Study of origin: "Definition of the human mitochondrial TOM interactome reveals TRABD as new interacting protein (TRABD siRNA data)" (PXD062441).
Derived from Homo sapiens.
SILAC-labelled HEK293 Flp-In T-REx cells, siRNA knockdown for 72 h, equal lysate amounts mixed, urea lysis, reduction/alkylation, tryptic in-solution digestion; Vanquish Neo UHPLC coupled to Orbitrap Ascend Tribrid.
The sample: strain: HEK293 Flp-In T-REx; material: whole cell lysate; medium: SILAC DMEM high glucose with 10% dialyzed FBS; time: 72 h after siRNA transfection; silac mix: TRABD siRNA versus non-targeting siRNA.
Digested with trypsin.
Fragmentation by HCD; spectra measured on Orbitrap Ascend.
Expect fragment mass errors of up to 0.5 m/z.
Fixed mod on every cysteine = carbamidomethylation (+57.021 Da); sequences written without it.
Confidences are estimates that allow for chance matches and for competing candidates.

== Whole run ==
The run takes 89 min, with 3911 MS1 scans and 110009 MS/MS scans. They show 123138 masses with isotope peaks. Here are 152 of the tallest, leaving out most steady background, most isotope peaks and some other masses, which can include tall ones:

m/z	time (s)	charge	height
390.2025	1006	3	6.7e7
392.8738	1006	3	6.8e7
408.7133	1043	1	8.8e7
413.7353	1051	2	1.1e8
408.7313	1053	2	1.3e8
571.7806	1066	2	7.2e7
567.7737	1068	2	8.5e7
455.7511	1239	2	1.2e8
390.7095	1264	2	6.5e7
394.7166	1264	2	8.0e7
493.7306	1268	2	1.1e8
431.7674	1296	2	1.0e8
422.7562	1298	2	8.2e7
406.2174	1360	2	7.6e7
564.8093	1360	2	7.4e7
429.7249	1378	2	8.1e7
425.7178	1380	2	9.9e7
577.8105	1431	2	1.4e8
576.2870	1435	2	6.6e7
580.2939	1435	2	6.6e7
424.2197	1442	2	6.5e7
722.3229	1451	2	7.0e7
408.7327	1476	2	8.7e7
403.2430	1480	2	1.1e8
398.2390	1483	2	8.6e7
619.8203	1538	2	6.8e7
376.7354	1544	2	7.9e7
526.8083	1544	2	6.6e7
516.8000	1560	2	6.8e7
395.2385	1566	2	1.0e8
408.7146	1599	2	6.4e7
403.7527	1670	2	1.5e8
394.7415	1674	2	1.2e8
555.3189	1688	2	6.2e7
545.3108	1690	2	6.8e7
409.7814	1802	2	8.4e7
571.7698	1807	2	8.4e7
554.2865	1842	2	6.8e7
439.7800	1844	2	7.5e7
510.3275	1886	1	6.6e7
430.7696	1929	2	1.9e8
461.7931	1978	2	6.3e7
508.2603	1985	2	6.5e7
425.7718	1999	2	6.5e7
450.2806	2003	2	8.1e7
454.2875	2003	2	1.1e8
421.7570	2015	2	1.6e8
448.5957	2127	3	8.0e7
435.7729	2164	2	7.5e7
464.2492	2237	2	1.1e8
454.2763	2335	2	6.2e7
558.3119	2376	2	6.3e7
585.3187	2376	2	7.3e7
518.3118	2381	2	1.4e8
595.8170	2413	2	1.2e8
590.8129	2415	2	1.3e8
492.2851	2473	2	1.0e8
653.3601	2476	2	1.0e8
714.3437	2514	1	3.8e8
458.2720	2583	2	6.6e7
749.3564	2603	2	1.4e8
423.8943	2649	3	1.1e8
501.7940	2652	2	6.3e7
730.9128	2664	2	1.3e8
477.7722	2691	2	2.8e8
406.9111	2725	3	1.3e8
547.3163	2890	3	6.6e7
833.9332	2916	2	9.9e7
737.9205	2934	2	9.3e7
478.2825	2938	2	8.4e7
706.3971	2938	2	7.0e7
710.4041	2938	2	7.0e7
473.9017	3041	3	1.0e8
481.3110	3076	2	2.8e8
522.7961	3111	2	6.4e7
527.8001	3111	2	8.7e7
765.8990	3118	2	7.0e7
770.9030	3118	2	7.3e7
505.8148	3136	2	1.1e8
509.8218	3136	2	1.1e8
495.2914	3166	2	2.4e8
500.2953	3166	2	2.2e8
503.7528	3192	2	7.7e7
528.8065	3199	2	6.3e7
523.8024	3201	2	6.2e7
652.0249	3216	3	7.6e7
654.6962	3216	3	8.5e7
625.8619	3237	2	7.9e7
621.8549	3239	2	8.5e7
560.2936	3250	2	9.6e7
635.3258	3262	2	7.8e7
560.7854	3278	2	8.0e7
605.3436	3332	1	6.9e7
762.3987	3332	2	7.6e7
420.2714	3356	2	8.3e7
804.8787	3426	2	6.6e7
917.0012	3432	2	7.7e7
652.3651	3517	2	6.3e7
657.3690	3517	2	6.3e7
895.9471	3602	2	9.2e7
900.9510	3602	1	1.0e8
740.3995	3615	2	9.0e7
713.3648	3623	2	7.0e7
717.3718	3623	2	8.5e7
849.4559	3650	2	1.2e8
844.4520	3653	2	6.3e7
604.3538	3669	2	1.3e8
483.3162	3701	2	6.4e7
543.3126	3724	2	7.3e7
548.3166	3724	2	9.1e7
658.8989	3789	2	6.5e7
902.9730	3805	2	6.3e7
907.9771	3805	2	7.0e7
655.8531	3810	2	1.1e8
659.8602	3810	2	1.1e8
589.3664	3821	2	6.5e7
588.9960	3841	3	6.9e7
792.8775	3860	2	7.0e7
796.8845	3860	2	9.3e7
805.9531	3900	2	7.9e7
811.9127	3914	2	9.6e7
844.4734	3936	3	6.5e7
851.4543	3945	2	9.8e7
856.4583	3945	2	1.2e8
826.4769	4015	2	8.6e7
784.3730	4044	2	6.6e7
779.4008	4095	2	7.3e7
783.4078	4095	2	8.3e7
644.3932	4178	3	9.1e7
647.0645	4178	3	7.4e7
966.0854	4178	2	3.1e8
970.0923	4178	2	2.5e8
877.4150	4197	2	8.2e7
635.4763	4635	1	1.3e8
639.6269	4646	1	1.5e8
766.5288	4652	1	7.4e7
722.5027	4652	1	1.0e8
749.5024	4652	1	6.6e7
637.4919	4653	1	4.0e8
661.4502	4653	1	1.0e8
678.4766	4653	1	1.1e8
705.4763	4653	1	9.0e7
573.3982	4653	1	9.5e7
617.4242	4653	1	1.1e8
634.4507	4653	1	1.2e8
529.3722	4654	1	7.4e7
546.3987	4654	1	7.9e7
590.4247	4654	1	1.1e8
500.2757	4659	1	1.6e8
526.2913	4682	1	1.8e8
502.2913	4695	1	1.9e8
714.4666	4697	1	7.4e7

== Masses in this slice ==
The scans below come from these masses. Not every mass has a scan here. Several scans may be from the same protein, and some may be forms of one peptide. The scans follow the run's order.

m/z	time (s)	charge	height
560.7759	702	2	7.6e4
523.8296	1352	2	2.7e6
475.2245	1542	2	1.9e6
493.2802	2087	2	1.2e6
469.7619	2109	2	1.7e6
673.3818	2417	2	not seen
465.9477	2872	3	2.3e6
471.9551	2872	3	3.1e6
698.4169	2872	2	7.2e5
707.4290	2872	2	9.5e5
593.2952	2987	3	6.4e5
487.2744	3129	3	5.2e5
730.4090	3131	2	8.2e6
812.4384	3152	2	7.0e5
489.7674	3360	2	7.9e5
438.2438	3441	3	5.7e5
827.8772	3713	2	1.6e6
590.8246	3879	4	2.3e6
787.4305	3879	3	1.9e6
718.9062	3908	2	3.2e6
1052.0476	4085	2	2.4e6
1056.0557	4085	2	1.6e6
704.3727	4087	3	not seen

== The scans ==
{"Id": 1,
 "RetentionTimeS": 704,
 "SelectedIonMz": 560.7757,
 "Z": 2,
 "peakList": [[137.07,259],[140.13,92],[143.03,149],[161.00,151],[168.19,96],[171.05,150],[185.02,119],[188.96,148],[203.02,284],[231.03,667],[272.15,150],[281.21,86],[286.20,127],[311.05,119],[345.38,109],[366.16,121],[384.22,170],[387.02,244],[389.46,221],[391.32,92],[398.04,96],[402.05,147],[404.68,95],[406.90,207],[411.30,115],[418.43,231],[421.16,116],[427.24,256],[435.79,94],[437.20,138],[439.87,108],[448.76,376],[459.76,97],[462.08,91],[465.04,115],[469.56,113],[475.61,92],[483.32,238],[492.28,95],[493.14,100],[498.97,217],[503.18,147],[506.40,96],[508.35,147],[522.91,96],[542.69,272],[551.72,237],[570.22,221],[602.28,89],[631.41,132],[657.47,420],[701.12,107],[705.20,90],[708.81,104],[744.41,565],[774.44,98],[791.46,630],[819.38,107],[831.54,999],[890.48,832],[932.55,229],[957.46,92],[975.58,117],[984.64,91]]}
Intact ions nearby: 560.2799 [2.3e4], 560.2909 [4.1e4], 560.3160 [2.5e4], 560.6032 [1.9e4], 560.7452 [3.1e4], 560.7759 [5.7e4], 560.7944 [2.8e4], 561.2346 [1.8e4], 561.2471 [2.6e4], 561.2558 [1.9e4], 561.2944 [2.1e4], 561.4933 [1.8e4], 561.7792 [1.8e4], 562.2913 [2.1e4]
Best hit: TSTSSSSVQAR[+10.0083] (confident, 99%)
From: Apoptotic chromatin condensation inducer in the nucleus (ACIN1, Q9UKV3)
Peak labels: 161.00 is a2, 168.19 is y1-NH3, 171.05 is b2-H2O, 185.02 is y1, 188.96 is b2, 272.15 is b3-H2O, 384.22 is y3, 483.32 is y4, 551.72 is p-H2O++, 570.22 is y5, 657.47 is y6, 744.41 is y7, 831.54 is y8, 932.55 is y9

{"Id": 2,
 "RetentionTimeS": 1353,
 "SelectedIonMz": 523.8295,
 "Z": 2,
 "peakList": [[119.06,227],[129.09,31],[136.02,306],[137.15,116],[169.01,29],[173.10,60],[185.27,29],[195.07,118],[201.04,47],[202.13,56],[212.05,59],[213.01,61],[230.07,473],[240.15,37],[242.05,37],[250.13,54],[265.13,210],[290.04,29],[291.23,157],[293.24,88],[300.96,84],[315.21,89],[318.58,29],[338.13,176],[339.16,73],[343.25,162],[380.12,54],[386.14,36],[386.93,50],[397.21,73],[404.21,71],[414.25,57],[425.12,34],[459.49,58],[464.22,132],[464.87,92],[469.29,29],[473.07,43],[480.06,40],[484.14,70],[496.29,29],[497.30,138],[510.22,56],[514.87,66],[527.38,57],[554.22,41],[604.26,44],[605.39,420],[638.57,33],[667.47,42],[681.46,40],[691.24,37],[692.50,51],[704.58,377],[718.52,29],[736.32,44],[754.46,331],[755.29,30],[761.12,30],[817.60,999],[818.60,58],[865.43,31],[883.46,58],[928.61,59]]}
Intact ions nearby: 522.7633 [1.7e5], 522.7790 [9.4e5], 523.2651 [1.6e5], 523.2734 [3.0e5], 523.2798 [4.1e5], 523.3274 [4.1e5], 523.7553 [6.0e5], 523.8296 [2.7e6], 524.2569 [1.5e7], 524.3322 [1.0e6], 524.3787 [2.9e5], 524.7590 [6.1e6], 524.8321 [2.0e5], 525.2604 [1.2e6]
Best hit: TQLVSNLK[+8.0142]K[+8.0142] (confident, 99%)
From: Aspartate aminotransferase, mitochondrial (GOT2, P00505)
Peak labels: 202.13 is a2, 212.05 is b2-H2O, 213.01 is b2-NH3, 230.07 is b2, 291.23 is y2, 315.21 is a3, 343.25 is b3, 404.21 is y3, 464.22 is y8-H2O++, 605.39 is y5, 704.58 is y6, 817.60 is y7, 818.60 is y7 13C, 928.61 is y8-NH3

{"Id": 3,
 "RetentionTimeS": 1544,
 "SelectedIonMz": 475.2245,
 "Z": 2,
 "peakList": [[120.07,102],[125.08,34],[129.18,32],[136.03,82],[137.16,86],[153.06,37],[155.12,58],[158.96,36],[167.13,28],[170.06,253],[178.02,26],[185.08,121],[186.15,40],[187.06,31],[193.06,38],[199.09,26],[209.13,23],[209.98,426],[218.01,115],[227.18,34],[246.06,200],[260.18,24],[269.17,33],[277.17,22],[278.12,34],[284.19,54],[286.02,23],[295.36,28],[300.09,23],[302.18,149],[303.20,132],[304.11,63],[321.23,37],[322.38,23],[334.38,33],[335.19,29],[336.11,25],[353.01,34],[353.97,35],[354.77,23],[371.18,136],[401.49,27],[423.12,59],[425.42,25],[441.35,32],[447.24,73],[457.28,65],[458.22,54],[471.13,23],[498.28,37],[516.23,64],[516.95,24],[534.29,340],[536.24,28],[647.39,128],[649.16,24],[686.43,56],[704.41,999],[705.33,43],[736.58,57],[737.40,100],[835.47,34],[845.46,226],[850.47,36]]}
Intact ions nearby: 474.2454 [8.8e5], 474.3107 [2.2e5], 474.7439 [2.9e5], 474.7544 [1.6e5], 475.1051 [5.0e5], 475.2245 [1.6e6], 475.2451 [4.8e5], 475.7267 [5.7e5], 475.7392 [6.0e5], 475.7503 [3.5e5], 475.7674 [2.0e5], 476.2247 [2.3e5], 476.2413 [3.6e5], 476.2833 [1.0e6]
Best hit: NMGLYGER[+10.0083] (confident, 99%)
From: Aspartate aminotransferase, mitochondrial (GOT2, P00505)
Peak labels: 136.03 is Y immonium, 167.13 is y1-H2O, 185.08 is y1, 218.01 is a2, 246.06 is b2, 286.02 is b3-NH3, 371.18 is y3, 516.23 is y4-H2O, 534.29 is y4, 647.39 is y5, 686.43 is y6-H2O, 704.41 is y6, 705.33 is y6 13C, 737.40 is a7, 835.47 is y7

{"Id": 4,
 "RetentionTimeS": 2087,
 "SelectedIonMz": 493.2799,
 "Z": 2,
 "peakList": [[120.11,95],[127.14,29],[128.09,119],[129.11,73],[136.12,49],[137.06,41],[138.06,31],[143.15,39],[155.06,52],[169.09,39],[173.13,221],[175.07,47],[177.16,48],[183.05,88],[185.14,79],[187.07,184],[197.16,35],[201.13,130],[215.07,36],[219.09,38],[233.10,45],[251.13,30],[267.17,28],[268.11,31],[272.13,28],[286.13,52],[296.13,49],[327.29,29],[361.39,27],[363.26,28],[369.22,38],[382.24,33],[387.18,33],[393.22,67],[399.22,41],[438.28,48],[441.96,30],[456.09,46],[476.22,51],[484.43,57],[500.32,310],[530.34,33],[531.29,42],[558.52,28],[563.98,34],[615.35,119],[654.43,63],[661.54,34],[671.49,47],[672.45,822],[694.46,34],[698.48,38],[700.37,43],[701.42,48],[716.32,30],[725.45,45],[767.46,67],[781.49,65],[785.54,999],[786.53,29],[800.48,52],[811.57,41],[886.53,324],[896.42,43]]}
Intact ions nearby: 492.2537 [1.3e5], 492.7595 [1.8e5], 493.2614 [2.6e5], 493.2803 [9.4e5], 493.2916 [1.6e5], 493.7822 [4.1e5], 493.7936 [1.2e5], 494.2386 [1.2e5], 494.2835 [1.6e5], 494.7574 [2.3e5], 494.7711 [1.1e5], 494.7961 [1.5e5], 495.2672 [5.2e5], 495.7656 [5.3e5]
Best hit: VTLGDTLTR[+10.0083] (confident, 99%)
From: Apoptotic chromatin condensation inducer in the nucleus (ACIN1, Q9UKV3)
Peak labels: 173.13 is a2, 183.05 is b2-H2O, 185.14 is y1, 201.13 is b2, 296.13 is b3-H2O, 382.24 is y3-NH3, 399.22 is y3, 500.32 is y4, 615.35 is y5, 654.43 is y6-H2O, 672.45 is y6, 700.37 is b7, 767.46 is y7-H2O, 785.54 is y7, 786.53 is y7 13C, 886.53 is y8

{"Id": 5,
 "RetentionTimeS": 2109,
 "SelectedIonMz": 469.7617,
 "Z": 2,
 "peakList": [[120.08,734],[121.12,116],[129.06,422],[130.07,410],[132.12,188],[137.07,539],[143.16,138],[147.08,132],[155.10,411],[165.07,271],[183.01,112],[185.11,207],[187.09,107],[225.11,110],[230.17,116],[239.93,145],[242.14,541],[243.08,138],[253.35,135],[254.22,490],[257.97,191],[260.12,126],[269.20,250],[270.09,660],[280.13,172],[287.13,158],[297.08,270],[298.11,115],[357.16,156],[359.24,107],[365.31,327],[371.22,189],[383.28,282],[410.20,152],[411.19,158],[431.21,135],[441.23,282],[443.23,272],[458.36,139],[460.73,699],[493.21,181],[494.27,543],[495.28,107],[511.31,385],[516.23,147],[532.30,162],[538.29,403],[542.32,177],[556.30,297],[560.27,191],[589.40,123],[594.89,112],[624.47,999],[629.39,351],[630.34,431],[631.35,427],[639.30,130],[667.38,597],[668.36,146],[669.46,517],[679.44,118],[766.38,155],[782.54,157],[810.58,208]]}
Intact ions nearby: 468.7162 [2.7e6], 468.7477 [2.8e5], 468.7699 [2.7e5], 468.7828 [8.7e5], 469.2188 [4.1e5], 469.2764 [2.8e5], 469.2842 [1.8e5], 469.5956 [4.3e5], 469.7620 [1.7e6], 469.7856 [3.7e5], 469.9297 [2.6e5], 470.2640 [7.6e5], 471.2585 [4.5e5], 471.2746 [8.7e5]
Best hit: QWLQEVK[+8.0142] (confident, 99%)
From: Aspartate aminotransferase, mitochondrial (GOT2, P00505)
Peak labels: 137.07 is y1-H2O, 155.10 is y1, 254.22 is y2, 287.13 is a2, 297.08 is b2-H2O, 383.28 is y3, 410.20 is b3-H2O, 411.19 is b3-NH3, 460.73 is p-H2O++, 511.31 is y4, 538.29 is b4-H2O, 556.30 is b4, 624.47 is y5, 667.38 is b5-H2O, 766.38 is b6-H2O, 810.58 is y6

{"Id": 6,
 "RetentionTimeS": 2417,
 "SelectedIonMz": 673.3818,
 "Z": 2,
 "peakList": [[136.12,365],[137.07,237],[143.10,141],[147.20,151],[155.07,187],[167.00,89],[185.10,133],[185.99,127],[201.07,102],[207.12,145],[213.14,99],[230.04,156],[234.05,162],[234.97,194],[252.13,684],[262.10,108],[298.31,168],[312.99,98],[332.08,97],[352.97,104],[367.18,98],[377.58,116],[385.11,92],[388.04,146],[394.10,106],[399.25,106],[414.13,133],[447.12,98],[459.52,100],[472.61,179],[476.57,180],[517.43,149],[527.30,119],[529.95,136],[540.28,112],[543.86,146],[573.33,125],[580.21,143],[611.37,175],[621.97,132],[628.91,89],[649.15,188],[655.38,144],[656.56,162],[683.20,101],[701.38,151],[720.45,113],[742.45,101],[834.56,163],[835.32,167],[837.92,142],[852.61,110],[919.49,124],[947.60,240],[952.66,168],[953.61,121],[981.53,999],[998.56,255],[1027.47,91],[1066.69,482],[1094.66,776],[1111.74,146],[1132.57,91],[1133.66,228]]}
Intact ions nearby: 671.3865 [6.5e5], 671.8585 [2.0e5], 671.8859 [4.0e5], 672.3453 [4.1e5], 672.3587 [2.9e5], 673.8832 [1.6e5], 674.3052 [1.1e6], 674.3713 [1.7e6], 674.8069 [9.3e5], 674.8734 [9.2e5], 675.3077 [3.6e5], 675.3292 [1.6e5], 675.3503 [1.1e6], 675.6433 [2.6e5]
Best hit: R[+10.0083]IPYAPSGEIPK[+8.0142] (confident, 99%)
From: UDP-glucose 6-dehydrogenase (UGDH, O60701)
Peak labels: 136.12 is Y immonium, 155.07 is y1, 252.13 is y2 or a2, 262.10 is b2-H2O, 540.28 is b4, 611.37 is b5, 834.56 is b8-H2O, 852.61 is b8, 981.53 is b9, 1066.69 is y10, 1094.66 is b10

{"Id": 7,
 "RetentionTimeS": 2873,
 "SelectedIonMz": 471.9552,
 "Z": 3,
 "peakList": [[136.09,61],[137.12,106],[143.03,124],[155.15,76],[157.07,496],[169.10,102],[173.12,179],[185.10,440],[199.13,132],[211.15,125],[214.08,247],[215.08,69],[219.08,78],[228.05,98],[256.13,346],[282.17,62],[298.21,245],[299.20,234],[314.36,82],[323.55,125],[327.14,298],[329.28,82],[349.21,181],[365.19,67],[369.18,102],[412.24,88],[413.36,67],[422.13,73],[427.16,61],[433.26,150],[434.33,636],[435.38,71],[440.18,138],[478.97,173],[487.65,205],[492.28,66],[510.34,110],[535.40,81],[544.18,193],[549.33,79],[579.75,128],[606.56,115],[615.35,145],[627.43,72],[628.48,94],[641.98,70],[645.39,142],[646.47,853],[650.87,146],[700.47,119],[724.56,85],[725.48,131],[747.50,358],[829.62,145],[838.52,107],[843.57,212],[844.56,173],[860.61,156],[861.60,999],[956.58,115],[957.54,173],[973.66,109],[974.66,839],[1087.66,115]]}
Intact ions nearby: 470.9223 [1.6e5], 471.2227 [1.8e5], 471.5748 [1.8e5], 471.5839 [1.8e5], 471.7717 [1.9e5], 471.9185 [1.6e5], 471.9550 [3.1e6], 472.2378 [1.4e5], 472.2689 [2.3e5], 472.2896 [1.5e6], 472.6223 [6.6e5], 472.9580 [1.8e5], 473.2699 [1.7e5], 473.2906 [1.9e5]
Best hit: IAAAILNTPDLR[+10.0083]K[+8.0142] (confident, 99%)
From: Aspartate aminotransferase, mitochondrial (GOT2, P00505)
Peak labels: 137.12 is y1-H2O, 155.15 is y1, 157.07 is a2, 185.10 is b2, 228.05 is a3, 256.13 is b3, 327.14 is b4, 365.19 is y6-H2O++, 433.26 is b9++, 434.33 is y3, 435.38 is y3 13C, 440.18 is b5, 478.97 is y8-H2O++, 535.40 is b6-H2O or y9-H2O++, 549.33 is y4, 579.75 is y10++, 606.56 is y11-H2O++, 615.35 is y11++, 628.48 is y5-H2O, 641.98 is y12-H2O++, 646.47 is y5, 650.87 is y12++, 747.50 is y6, 861.60 is y7, 974.66 is y8, 1087.66 is y9

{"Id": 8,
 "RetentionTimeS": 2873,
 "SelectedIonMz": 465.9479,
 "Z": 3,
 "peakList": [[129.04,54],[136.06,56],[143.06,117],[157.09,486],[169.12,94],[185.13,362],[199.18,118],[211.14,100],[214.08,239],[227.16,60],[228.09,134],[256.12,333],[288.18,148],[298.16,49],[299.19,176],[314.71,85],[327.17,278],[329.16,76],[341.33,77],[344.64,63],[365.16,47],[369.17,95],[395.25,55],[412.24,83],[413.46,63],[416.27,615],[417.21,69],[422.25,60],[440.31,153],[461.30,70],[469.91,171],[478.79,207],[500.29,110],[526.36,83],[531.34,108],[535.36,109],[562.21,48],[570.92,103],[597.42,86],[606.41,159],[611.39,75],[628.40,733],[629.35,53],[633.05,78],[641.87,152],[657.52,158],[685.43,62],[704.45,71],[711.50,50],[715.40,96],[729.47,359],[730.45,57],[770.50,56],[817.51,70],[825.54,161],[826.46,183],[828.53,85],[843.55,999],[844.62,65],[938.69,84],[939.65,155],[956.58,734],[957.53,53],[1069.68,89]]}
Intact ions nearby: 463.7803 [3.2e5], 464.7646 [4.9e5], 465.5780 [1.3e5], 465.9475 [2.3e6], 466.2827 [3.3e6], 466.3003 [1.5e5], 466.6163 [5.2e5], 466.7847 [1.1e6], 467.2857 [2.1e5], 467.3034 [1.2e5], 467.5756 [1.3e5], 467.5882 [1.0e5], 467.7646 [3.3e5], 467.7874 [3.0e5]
Relative to scan 7, the neutral mass is about 18.02 Da lighter. Recurring here: that scan's b2, b3, b4 and b5. Moved by the same mass: that scan's y3 to 416.27, y4 to 531.34, y5 to 628.40, y6 to 729.47, y7 to 843.55.
Best hit: IAAAILNTPDLRK (confident, 99%)
From: Aspartate aminotransferase, mitochondrial (GOT2, P00505)
Peak labels: 157.09 is a2, 185.13 is b2, 228.09 is a3, 256.12 is b3, 299.19 is a4, 314.71 is y5++, 327.17 is b4, 365.16 is y6++, 416.27 is y3, 417.21 is y3 13C, 440.31 is b5, 469.91 is y8-H2O++, 478.79 is y8++, 526.36 is y9-H2O++, 531.34 is y4, 535.36 is y9++ or b6-H2O, 570.92 is y10++, 597.42 is y11-H2O++, 606.41 is y11++, 611.39 is y5-NH3, 628.40 is y5, 629.35 is y5 13C, 633.05 is y12-H2O++, 641.87 is y12++, 711.50 is y6-H2O, 729.47 is y6, 730.45 is y6 13C, 826.46 is y7-NH3, 843.55 is y7, 844.62 is y7 13C, 956.58 is y8, 957.53 is y8 13C, 1069.68 is y9

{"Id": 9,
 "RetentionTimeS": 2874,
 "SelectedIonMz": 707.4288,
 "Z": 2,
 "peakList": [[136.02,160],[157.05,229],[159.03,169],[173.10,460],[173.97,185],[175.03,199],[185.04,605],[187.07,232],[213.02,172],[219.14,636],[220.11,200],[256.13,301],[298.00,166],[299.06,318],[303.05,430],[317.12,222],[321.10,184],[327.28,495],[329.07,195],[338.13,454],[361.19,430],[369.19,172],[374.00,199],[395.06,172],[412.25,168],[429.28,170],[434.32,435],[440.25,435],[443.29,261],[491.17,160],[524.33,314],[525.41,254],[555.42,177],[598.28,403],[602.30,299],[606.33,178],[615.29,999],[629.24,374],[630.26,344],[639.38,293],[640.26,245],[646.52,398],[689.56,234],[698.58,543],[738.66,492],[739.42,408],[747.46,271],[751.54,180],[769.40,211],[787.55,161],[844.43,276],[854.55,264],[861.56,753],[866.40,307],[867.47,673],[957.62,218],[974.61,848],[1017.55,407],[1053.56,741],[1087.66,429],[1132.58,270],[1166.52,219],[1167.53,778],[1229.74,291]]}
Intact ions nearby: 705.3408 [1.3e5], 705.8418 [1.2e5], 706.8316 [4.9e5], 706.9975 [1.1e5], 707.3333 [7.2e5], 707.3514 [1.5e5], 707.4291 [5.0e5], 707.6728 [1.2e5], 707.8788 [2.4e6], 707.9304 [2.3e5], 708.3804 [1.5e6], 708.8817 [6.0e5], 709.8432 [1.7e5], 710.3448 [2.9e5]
The same neutral mass as scan 7, in a different charge state and at about the same time. Shared peaks include that scan's b5, y3, y5, y6, y7, y8, y9 and y11++.
Best hit: IAAAILNTPDLR[+10.0083]K[+8.0142] (confident, 99%)
From: Aspartate aminotransferase, mitochondrial (GOT2, P00505)
Peak labels: 157.05 is a2, 185.04 is b2, 256.13 is b3, 321.10 is y2, 327.28 is b4, 412.25 is a5, 434.32 is y3, 440.25 is b5, 615.29 is y11++, 646.52 is y5, 698.58 is p-H2O++, 747.46 is y6, 751.54 is b8-NH3, 844.43 is y7-NH3, 861.56 is y7, 957.62 is y8-NH3, 974.61 is y8, 1087.66 is y9, 1229.74 is y11

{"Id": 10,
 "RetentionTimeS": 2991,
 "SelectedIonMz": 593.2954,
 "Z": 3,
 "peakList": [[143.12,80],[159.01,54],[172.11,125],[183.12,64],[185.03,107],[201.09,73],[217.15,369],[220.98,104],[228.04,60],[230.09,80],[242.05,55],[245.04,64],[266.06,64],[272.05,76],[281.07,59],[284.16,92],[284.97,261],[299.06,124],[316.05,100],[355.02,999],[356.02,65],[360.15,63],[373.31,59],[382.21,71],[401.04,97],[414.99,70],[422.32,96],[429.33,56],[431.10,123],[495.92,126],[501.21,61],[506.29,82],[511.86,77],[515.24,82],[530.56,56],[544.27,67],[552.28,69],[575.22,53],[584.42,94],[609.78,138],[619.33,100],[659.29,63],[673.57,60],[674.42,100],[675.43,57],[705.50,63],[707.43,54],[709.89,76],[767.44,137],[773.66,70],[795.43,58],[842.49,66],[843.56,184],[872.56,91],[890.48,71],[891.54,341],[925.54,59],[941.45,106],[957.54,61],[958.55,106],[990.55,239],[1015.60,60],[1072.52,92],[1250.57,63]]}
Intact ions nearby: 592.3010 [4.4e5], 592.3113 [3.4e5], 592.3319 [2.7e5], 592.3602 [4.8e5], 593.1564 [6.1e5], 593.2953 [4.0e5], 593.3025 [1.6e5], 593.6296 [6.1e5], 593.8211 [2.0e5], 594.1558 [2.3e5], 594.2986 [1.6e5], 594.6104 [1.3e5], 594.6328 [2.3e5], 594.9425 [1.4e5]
Best hit: MLDAEDIVGTAR[+10.0083]PDEK[+8.0142] (confident, 99%)
From: Alpha-actinin-1 (ACTN1, P12814)
Peak labels: 217.15 is a2, 245.04 is b2, 266.06 is y2-H2O, 284.16 is y2, 360.15 is b3, 382.21 is y3-NH3, 431.10 is b4, 495.92 is y9++, 552.28 is y10++, 609.78 is y11++, 674.42 is y12++, 709.89 is y13++, 767.44 is y14++, 891.54 is y8, 990.55 is y9

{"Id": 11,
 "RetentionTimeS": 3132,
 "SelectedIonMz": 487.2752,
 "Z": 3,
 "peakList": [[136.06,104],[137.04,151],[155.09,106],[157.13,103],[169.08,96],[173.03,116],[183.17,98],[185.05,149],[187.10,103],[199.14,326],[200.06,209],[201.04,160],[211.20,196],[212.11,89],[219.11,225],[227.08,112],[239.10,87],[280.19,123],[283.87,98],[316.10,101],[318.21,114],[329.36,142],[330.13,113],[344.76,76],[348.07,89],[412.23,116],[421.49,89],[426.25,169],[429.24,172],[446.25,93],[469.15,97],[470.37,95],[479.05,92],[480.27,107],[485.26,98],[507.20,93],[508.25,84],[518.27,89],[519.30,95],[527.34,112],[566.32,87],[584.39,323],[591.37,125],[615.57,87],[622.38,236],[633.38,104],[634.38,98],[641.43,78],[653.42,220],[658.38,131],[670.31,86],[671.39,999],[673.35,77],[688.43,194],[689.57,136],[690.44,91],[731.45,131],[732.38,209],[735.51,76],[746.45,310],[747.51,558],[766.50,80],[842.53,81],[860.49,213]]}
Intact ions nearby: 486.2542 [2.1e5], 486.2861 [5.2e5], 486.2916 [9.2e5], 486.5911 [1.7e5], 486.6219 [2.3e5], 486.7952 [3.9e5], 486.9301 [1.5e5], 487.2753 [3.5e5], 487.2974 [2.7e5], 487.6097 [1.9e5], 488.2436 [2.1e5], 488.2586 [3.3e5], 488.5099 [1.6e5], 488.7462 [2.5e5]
Best hit: FVTVQTISGTGALR[+10.0083] (confident, 99%)
From: Aspartate aminotransferase, mitochondrial (GOT2, P00505)
Peak labels: 185.05 is y1, 219.11 is a2, 280.19 is y2-H2O, 348.07 is b3, 426.25 is y4, 429.24 is b4-H2O, 507.20 is y10++, 527.34 is y5, 566.32 is y6-H2O, 584.39 is y6, 658.38 is b6-H2O, 671.39 is y7, 766.50 is y8-H2O

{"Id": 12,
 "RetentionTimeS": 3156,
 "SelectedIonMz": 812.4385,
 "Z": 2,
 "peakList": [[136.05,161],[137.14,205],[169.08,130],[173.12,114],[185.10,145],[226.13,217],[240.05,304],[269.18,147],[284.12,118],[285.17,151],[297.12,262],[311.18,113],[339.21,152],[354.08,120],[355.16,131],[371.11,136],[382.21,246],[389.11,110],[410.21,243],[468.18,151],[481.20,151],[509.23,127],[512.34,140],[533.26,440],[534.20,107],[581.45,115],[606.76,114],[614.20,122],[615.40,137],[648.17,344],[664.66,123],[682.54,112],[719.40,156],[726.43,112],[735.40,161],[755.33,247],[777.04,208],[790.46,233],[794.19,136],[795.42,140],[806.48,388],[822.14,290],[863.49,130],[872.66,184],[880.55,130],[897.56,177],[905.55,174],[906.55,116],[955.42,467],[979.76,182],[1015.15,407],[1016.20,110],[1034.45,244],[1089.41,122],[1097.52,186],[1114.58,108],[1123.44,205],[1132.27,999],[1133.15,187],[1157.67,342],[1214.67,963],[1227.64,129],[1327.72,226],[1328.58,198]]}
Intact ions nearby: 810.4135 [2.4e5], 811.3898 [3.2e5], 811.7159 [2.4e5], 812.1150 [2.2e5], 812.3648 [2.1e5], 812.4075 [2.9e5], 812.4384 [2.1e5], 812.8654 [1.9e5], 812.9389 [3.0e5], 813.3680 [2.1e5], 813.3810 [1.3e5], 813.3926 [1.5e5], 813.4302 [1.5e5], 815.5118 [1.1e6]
Best hit: APGAIGPYSQAVLVDR[+10.0083] (confident, 99%)
From: 2-iminobutanoate/2-iminopropanoate deaminase (RIDA, P52758)
Peak labels: 136.05 is Y immonium, 169.08 is b2, 185.10 is y1, 226.13 is b3, 269.18 is a4, 297.12 is b4, 382.21 is a5 or y3-NH3, 410.21 is b5, 512.34 is y4, 664.66 is y12++, 682.54 is y6, 777.04 is y15++, 897.56 is y8, 1157.67 is y10, 1214.67 is y11, 1327.72 is y12, 1328.58 is y12 13C

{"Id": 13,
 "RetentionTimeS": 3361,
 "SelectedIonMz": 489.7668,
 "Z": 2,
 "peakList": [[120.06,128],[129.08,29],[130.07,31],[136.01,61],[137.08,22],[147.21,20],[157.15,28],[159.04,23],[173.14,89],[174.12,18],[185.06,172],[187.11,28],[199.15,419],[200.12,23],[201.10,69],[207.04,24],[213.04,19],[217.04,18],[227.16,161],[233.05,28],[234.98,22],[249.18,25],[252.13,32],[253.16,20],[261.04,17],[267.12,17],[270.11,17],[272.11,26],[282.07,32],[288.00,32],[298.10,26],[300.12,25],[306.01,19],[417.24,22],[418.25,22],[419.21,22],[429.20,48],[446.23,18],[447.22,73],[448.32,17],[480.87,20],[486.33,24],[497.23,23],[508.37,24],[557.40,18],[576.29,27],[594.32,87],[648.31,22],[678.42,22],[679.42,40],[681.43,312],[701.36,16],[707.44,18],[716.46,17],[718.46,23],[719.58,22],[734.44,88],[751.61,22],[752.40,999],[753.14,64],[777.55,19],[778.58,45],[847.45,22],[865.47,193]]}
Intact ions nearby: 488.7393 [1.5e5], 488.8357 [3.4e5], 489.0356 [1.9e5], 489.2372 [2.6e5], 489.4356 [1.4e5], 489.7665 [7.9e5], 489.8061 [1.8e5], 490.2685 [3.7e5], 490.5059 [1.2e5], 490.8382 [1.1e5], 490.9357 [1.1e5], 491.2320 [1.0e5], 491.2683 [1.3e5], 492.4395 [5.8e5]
Best hit: LLASFFDR[+10.0083] (confident, 99%)
From: Nucleus accumbens-associated protein 1 (NACC1, Q96RE7)
Peak labels: 120.06 is F immonium, 185.06 is y1, 199.15 is a2, 227.16 is b2, 300.12 is y2, 429.20 is y3-H2O, 447.22 is y3, 448.32 is y3 13C, 480.87 is p-H2O++, 576.29 is y4-H2O, 594.32 is y4, 679.42 is b6, 681.43 is y5, 734.44 is y6-H2O, 752.40 is y6, 847.45 is y7-H2O, 865.47 is y7

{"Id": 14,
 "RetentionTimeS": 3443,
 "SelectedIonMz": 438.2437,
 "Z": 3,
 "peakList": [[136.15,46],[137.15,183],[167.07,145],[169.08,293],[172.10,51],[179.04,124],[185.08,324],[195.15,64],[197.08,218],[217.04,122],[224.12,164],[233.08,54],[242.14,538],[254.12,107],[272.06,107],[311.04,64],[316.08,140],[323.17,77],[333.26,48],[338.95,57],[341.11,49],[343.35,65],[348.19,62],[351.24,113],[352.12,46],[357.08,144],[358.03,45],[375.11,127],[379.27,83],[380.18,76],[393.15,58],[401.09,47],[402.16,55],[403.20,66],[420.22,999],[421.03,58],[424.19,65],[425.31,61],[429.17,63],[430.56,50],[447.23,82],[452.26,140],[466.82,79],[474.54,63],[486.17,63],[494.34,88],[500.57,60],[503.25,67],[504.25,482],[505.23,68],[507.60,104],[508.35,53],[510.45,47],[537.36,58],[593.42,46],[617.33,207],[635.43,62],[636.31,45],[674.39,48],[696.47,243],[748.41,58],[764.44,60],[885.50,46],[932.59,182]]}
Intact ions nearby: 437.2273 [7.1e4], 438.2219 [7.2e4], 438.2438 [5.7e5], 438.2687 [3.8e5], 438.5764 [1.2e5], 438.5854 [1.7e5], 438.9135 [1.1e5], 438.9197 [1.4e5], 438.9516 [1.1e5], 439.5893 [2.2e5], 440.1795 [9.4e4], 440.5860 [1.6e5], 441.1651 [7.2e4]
Best hit: MLK[+8.0142]PAFIFDGR[+10.0083] (confident, 99%)
From: UDP-glucose 6-dehydrogenase (UGDH, O60701)
Peak labels: 167.07 is y1-H2O, 179.04 is y3++, 185.08 is y1, 217.04 is a2, 224.12 is y2-H2O, 242.14 is y2, 357.08 is y3 or y9+++, 466.82 is y8++, 504.25 is y4, 505.23 is y4 13C, 617.33 is y5, 696.47 is b6, 764.44 is y6, 932.59 is y8

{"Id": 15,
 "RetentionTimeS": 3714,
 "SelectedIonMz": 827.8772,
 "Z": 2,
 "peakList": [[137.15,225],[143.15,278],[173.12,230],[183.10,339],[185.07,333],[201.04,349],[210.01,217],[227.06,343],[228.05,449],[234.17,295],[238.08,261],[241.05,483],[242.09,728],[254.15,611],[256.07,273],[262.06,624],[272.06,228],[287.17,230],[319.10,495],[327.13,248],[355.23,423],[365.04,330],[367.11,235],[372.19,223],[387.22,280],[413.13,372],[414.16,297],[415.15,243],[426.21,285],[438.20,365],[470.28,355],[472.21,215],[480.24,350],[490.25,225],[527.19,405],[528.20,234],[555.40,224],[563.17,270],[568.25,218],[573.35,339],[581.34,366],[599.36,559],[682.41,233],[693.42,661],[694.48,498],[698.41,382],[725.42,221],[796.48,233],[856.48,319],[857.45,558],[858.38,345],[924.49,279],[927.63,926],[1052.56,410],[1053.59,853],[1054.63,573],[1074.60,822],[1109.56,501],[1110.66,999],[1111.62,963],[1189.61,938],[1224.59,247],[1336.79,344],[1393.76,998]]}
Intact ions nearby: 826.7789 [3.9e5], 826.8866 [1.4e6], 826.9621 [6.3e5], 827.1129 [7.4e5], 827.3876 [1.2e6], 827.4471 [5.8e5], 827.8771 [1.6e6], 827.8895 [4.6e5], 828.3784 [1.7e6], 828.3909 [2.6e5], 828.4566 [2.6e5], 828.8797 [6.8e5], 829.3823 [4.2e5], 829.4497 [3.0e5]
Best hit: TCGFDFTGAVEDISK[+8.0142] (confident, 99%)
From: Aspartate aminotransferase, mitochondrial (GOT2, P00505)
Peak labels: 137.15 is y1-H2O, 234.17 is a2, 242.09 is y2, 262.06 is b2, 319.10 is b3, 355.23 is y3, 438.20 is a4, 470.28 is y4, 563.17 is b5-H2O, 581.34 is b5 or y5-H2O, 599.36 is y5, 698.41 is y6, 927.63 is y9, 1074.60 is y10, 1189.61 is y11, 1336.79 is y12, 1393.76 is y13

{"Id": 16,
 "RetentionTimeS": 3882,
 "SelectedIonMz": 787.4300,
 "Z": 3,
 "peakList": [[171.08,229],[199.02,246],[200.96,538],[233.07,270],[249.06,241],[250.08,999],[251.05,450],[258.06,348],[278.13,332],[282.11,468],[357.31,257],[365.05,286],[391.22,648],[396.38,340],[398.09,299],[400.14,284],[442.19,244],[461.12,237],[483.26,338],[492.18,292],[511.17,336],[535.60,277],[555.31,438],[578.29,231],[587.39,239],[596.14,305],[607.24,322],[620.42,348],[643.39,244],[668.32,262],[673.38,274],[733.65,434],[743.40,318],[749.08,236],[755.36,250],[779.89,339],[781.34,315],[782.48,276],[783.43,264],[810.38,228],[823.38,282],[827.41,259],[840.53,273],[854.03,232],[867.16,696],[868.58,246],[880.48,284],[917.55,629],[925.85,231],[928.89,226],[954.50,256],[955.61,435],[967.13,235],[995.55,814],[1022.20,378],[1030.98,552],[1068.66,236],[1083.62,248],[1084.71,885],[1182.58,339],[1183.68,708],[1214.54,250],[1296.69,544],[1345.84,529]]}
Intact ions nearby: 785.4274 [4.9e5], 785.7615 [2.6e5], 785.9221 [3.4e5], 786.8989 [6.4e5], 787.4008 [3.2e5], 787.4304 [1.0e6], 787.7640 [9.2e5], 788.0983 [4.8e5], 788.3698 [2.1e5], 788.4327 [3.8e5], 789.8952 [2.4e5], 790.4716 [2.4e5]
Best hit: ISVAGVTSSNVGYLAHAIHQVTK[+8.0142] (confident, 99%)
From: Aspartate aminotransferase, mitochondrial (GOT2, P00505)
Peak labels: 483.26 is y4, 620.42 is y5, 673.38 is y12++, 733.65 is y6, 779.89 is y14++, 823.38 is y15++, 867.16 is y16++, 917.55 is y17++, 967.13 is y18++, 995.55 is y19++, 1030.98 is y20++, 1345.84 is y12

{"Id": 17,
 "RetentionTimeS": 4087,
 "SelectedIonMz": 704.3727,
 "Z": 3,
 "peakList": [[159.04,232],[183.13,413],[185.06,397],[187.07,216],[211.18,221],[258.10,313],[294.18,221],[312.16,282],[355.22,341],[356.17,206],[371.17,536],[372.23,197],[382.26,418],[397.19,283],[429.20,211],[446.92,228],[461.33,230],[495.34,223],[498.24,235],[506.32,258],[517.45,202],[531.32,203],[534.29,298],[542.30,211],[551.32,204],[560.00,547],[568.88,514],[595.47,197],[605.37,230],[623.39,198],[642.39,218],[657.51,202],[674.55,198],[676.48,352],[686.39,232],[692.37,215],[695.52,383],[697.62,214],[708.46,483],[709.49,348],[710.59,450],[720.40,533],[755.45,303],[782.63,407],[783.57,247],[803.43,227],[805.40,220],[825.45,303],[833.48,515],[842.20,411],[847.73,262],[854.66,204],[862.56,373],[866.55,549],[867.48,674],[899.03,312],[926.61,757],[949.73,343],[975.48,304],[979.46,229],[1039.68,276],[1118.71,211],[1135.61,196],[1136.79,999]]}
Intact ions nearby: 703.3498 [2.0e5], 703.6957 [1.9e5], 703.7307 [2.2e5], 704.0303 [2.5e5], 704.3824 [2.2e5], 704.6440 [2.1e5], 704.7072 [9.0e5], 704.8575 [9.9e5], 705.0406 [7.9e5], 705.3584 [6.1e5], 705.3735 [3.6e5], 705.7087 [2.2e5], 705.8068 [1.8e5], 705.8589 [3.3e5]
Best hit: AAPCIYWLPLTDSQIVQK[+8.0142] (confident, 99%)
From: Apoptotic chromatin condensation inducer in the nucleus (ACIN1, Q9UKV3)
Peak labels: 382.26 is y3 or b4-H2O, 495.34 is b5-H2O or y4, 568.88 is y10++, 623.39 is y5, 676.48 is b6, 710.59 is y6, 825.45 is y7, 847.73 is y14-H2O++, 862.56 is b7, 926.61 is y8, 975.48 is b8, 979.46 is b17++, 1039.68 is y9, 1118.71 is y10-H2O, 1136.79 is y10

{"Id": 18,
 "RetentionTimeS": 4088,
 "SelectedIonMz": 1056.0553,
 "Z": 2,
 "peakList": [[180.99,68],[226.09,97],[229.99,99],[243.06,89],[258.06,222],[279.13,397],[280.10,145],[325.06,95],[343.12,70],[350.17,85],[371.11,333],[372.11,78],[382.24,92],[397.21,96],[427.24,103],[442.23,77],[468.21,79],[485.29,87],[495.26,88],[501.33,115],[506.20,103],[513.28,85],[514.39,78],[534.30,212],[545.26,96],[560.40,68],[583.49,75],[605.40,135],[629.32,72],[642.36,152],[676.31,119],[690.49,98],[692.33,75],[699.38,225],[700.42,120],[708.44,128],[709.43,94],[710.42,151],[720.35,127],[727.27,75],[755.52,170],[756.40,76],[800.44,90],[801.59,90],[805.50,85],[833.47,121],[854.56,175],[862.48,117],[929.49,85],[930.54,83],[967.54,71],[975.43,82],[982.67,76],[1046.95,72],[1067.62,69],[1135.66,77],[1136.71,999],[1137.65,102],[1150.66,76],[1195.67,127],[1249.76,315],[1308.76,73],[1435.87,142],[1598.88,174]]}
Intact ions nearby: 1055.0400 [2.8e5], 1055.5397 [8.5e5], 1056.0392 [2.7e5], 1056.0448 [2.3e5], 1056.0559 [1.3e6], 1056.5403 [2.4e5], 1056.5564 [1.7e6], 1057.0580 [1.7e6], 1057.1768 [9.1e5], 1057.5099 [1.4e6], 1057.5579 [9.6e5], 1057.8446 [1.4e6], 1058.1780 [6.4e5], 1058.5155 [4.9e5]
Same neutral mass as scan 17, in a different charge state and at about the same time. Shared peaks include scan 17's b6, b7, b8, y6 and y10.
Best hit: AAPCIYWLPLTDSQIVQK[+8.0142] (fairly confident, 90%)
From: Apoptotic chromatin condensation inducer in the nucleus (ACIN1, Q9UKV3)
Peak labels: 382.24 is b4-H2O or y3, 485.29 is a5, 495.26 is b5-H2O, 513.28 is b5, 605.40 is y5-H2O, 676.31 is b6, 692.33 is y6-H2O, 710.42 is y6, 800.44 is y13++, 862.48 is b7, 975.43 is b8, 1046.95 is p-H2O++, 1136.71 is y10, 1137.65 is y10 13C, 1249.76 is y11, 1435.87 is y12, 1598.88 is y13

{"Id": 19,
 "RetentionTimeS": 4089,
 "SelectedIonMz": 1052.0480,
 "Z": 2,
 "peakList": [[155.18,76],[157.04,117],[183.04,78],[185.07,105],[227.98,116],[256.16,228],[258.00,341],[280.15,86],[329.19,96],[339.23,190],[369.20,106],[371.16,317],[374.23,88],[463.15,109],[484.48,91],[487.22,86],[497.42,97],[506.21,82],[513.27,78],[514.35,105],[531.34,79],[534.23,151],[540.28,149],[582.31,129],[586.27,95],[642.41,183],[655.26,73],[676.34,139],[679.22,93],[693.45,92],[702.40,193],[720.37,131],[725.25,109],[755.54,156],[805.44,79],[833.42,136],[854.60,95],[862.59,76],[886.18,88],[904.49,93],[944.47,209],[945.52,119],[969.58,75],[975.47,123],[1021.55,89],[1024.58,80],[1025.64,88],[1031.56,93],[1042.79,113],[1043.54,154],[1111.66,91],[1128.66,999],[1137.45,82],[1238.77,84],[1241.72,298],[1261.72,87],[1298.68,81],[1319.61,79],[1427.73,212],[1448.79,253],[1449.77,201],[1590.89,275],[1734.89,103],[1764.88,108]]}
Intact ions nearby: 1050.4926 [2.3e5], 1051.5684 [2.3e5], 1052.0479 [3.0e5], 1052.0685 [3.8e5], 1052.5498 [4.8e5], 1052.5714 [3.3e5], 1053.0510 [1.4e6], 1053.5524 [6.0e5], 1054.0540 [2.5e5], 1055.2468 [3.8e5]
Relative to scan 18, the neutral mass is about 8.01 Da lighter. The peaks in common include that scan's b5, b6, b7 and b8. Shifted by that mass: that scan's y6 to 702.40, y10 to 1128.66, y11 to 1241.72, y12 to 1427.73, y13 to 1590.89.
Best hit: AAPCIYWLPLTDSQIVQK (fairly confident, 90%)
From: Apoptotic chromatin condensation inducer in the nucleus (ACIN1, Q9UKV3)
Peak labels: 374.23 is y3, 487.22 is y4, 513.27 is b5, 676.34 is b6, 702.40 is y6, 862.59 is b7, 975.47 is b8, 1031.56 is y9, 1111.66 is y10-NH3, 1128.66 is y10, 1241.72 is y11, 1427.73 is y12, 1590.89 is y13

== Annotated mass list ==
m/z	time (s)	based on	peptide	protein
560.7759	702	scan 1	TSTSSSSVQAR[+10.0083]	ACIN1
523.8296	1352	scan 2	TQLVSNLK[+8.0142]K[+8.0142]	GOT2
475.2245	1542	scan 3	NMGLYGER[+10.0083]	GOT2
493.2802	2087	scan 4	VTLGDTLTR[+10.0083]	ACIN1
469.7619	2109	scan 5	QWLQEVK[+8.0142]	GOT2
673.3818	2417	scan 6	R[+10.0083]IPYAPSGEIPK[+8.0142]	UGDH
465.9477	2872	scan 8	IAAAILNTPDLRK	GOT2
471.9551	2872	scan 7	IAAAILNTPDLR[+10.0083]K[+8.0142]	GOT2
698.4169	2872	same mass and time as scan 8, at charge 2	IAAAILNTPDLRK	GOT2
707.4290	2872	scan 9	IAAAILNTPDLR[+10.0083]K[+8.0142]	GOT2
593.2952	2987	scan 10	MLDAEDIVGTAR[+10.0083]PDEK[+8.0142]	ACTN1
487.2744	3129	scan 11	FVTVQTISGTGALR[+10.0083]	GOT2
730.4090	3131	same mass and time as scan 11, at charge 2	FVTVQTISGTGALR[+10.0083]	GOT2
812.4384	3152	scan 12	APGAIGPYSQAVLVDR[+10.0083]	RIDA
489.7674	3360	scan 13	LLASFFDR[+10.0083]	NACC1
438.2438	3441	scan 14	MLK[+8.0142]PAFIFDGR[+10.0083]	UGDH
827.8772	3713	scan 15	TCGFDFTGAVEDISK[+8.0142]	GOT2
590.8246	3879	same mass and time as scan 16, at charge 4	ISVAGVTSSNVGYLAHAIHQVTK[+8.0142]	GOT2
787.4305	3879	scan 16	ISVAGVTSSNVGYLAHAIHQVTK[+8.0142]	GOT2
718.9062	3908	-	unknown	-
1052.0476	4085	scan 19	AAPCIYWLPLTDSQIVQK	ACIN1
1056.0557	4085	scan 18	AAPCIYWLPLTDSQIVQK[+8.0142]	ACIN1
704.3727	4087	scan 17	AAPCIYWLPLTDSQIVQK[+8.0142]	ACIN1

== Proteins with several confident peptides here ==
- Scans 1, 4, 17, 18 and 19: 3 peptides of Apoptotic chromatin condensation inducer in the nucleus (ACIN1, Q9UKV3). These scans cover residues 697-707, 971-979 and 1220-1237 of its 1341 residues.
- Scans 2, 3, 5, 7, 8, 9, 11, 15 and 16: 7 peptides of Aspartate aminotransferase, mitochondrial (GOT2, P00505). These scans cover residues 126-139, 186-200, 280-287, 326-345, 356-364 and 408-430 of its 430 residues.
- Scans 6 and 14: 2 peptides of UDP-glucose 6-dehydrogenase (UGDH, O60701). These scans cover residues 432-442 and 470-481 of its 494 residues.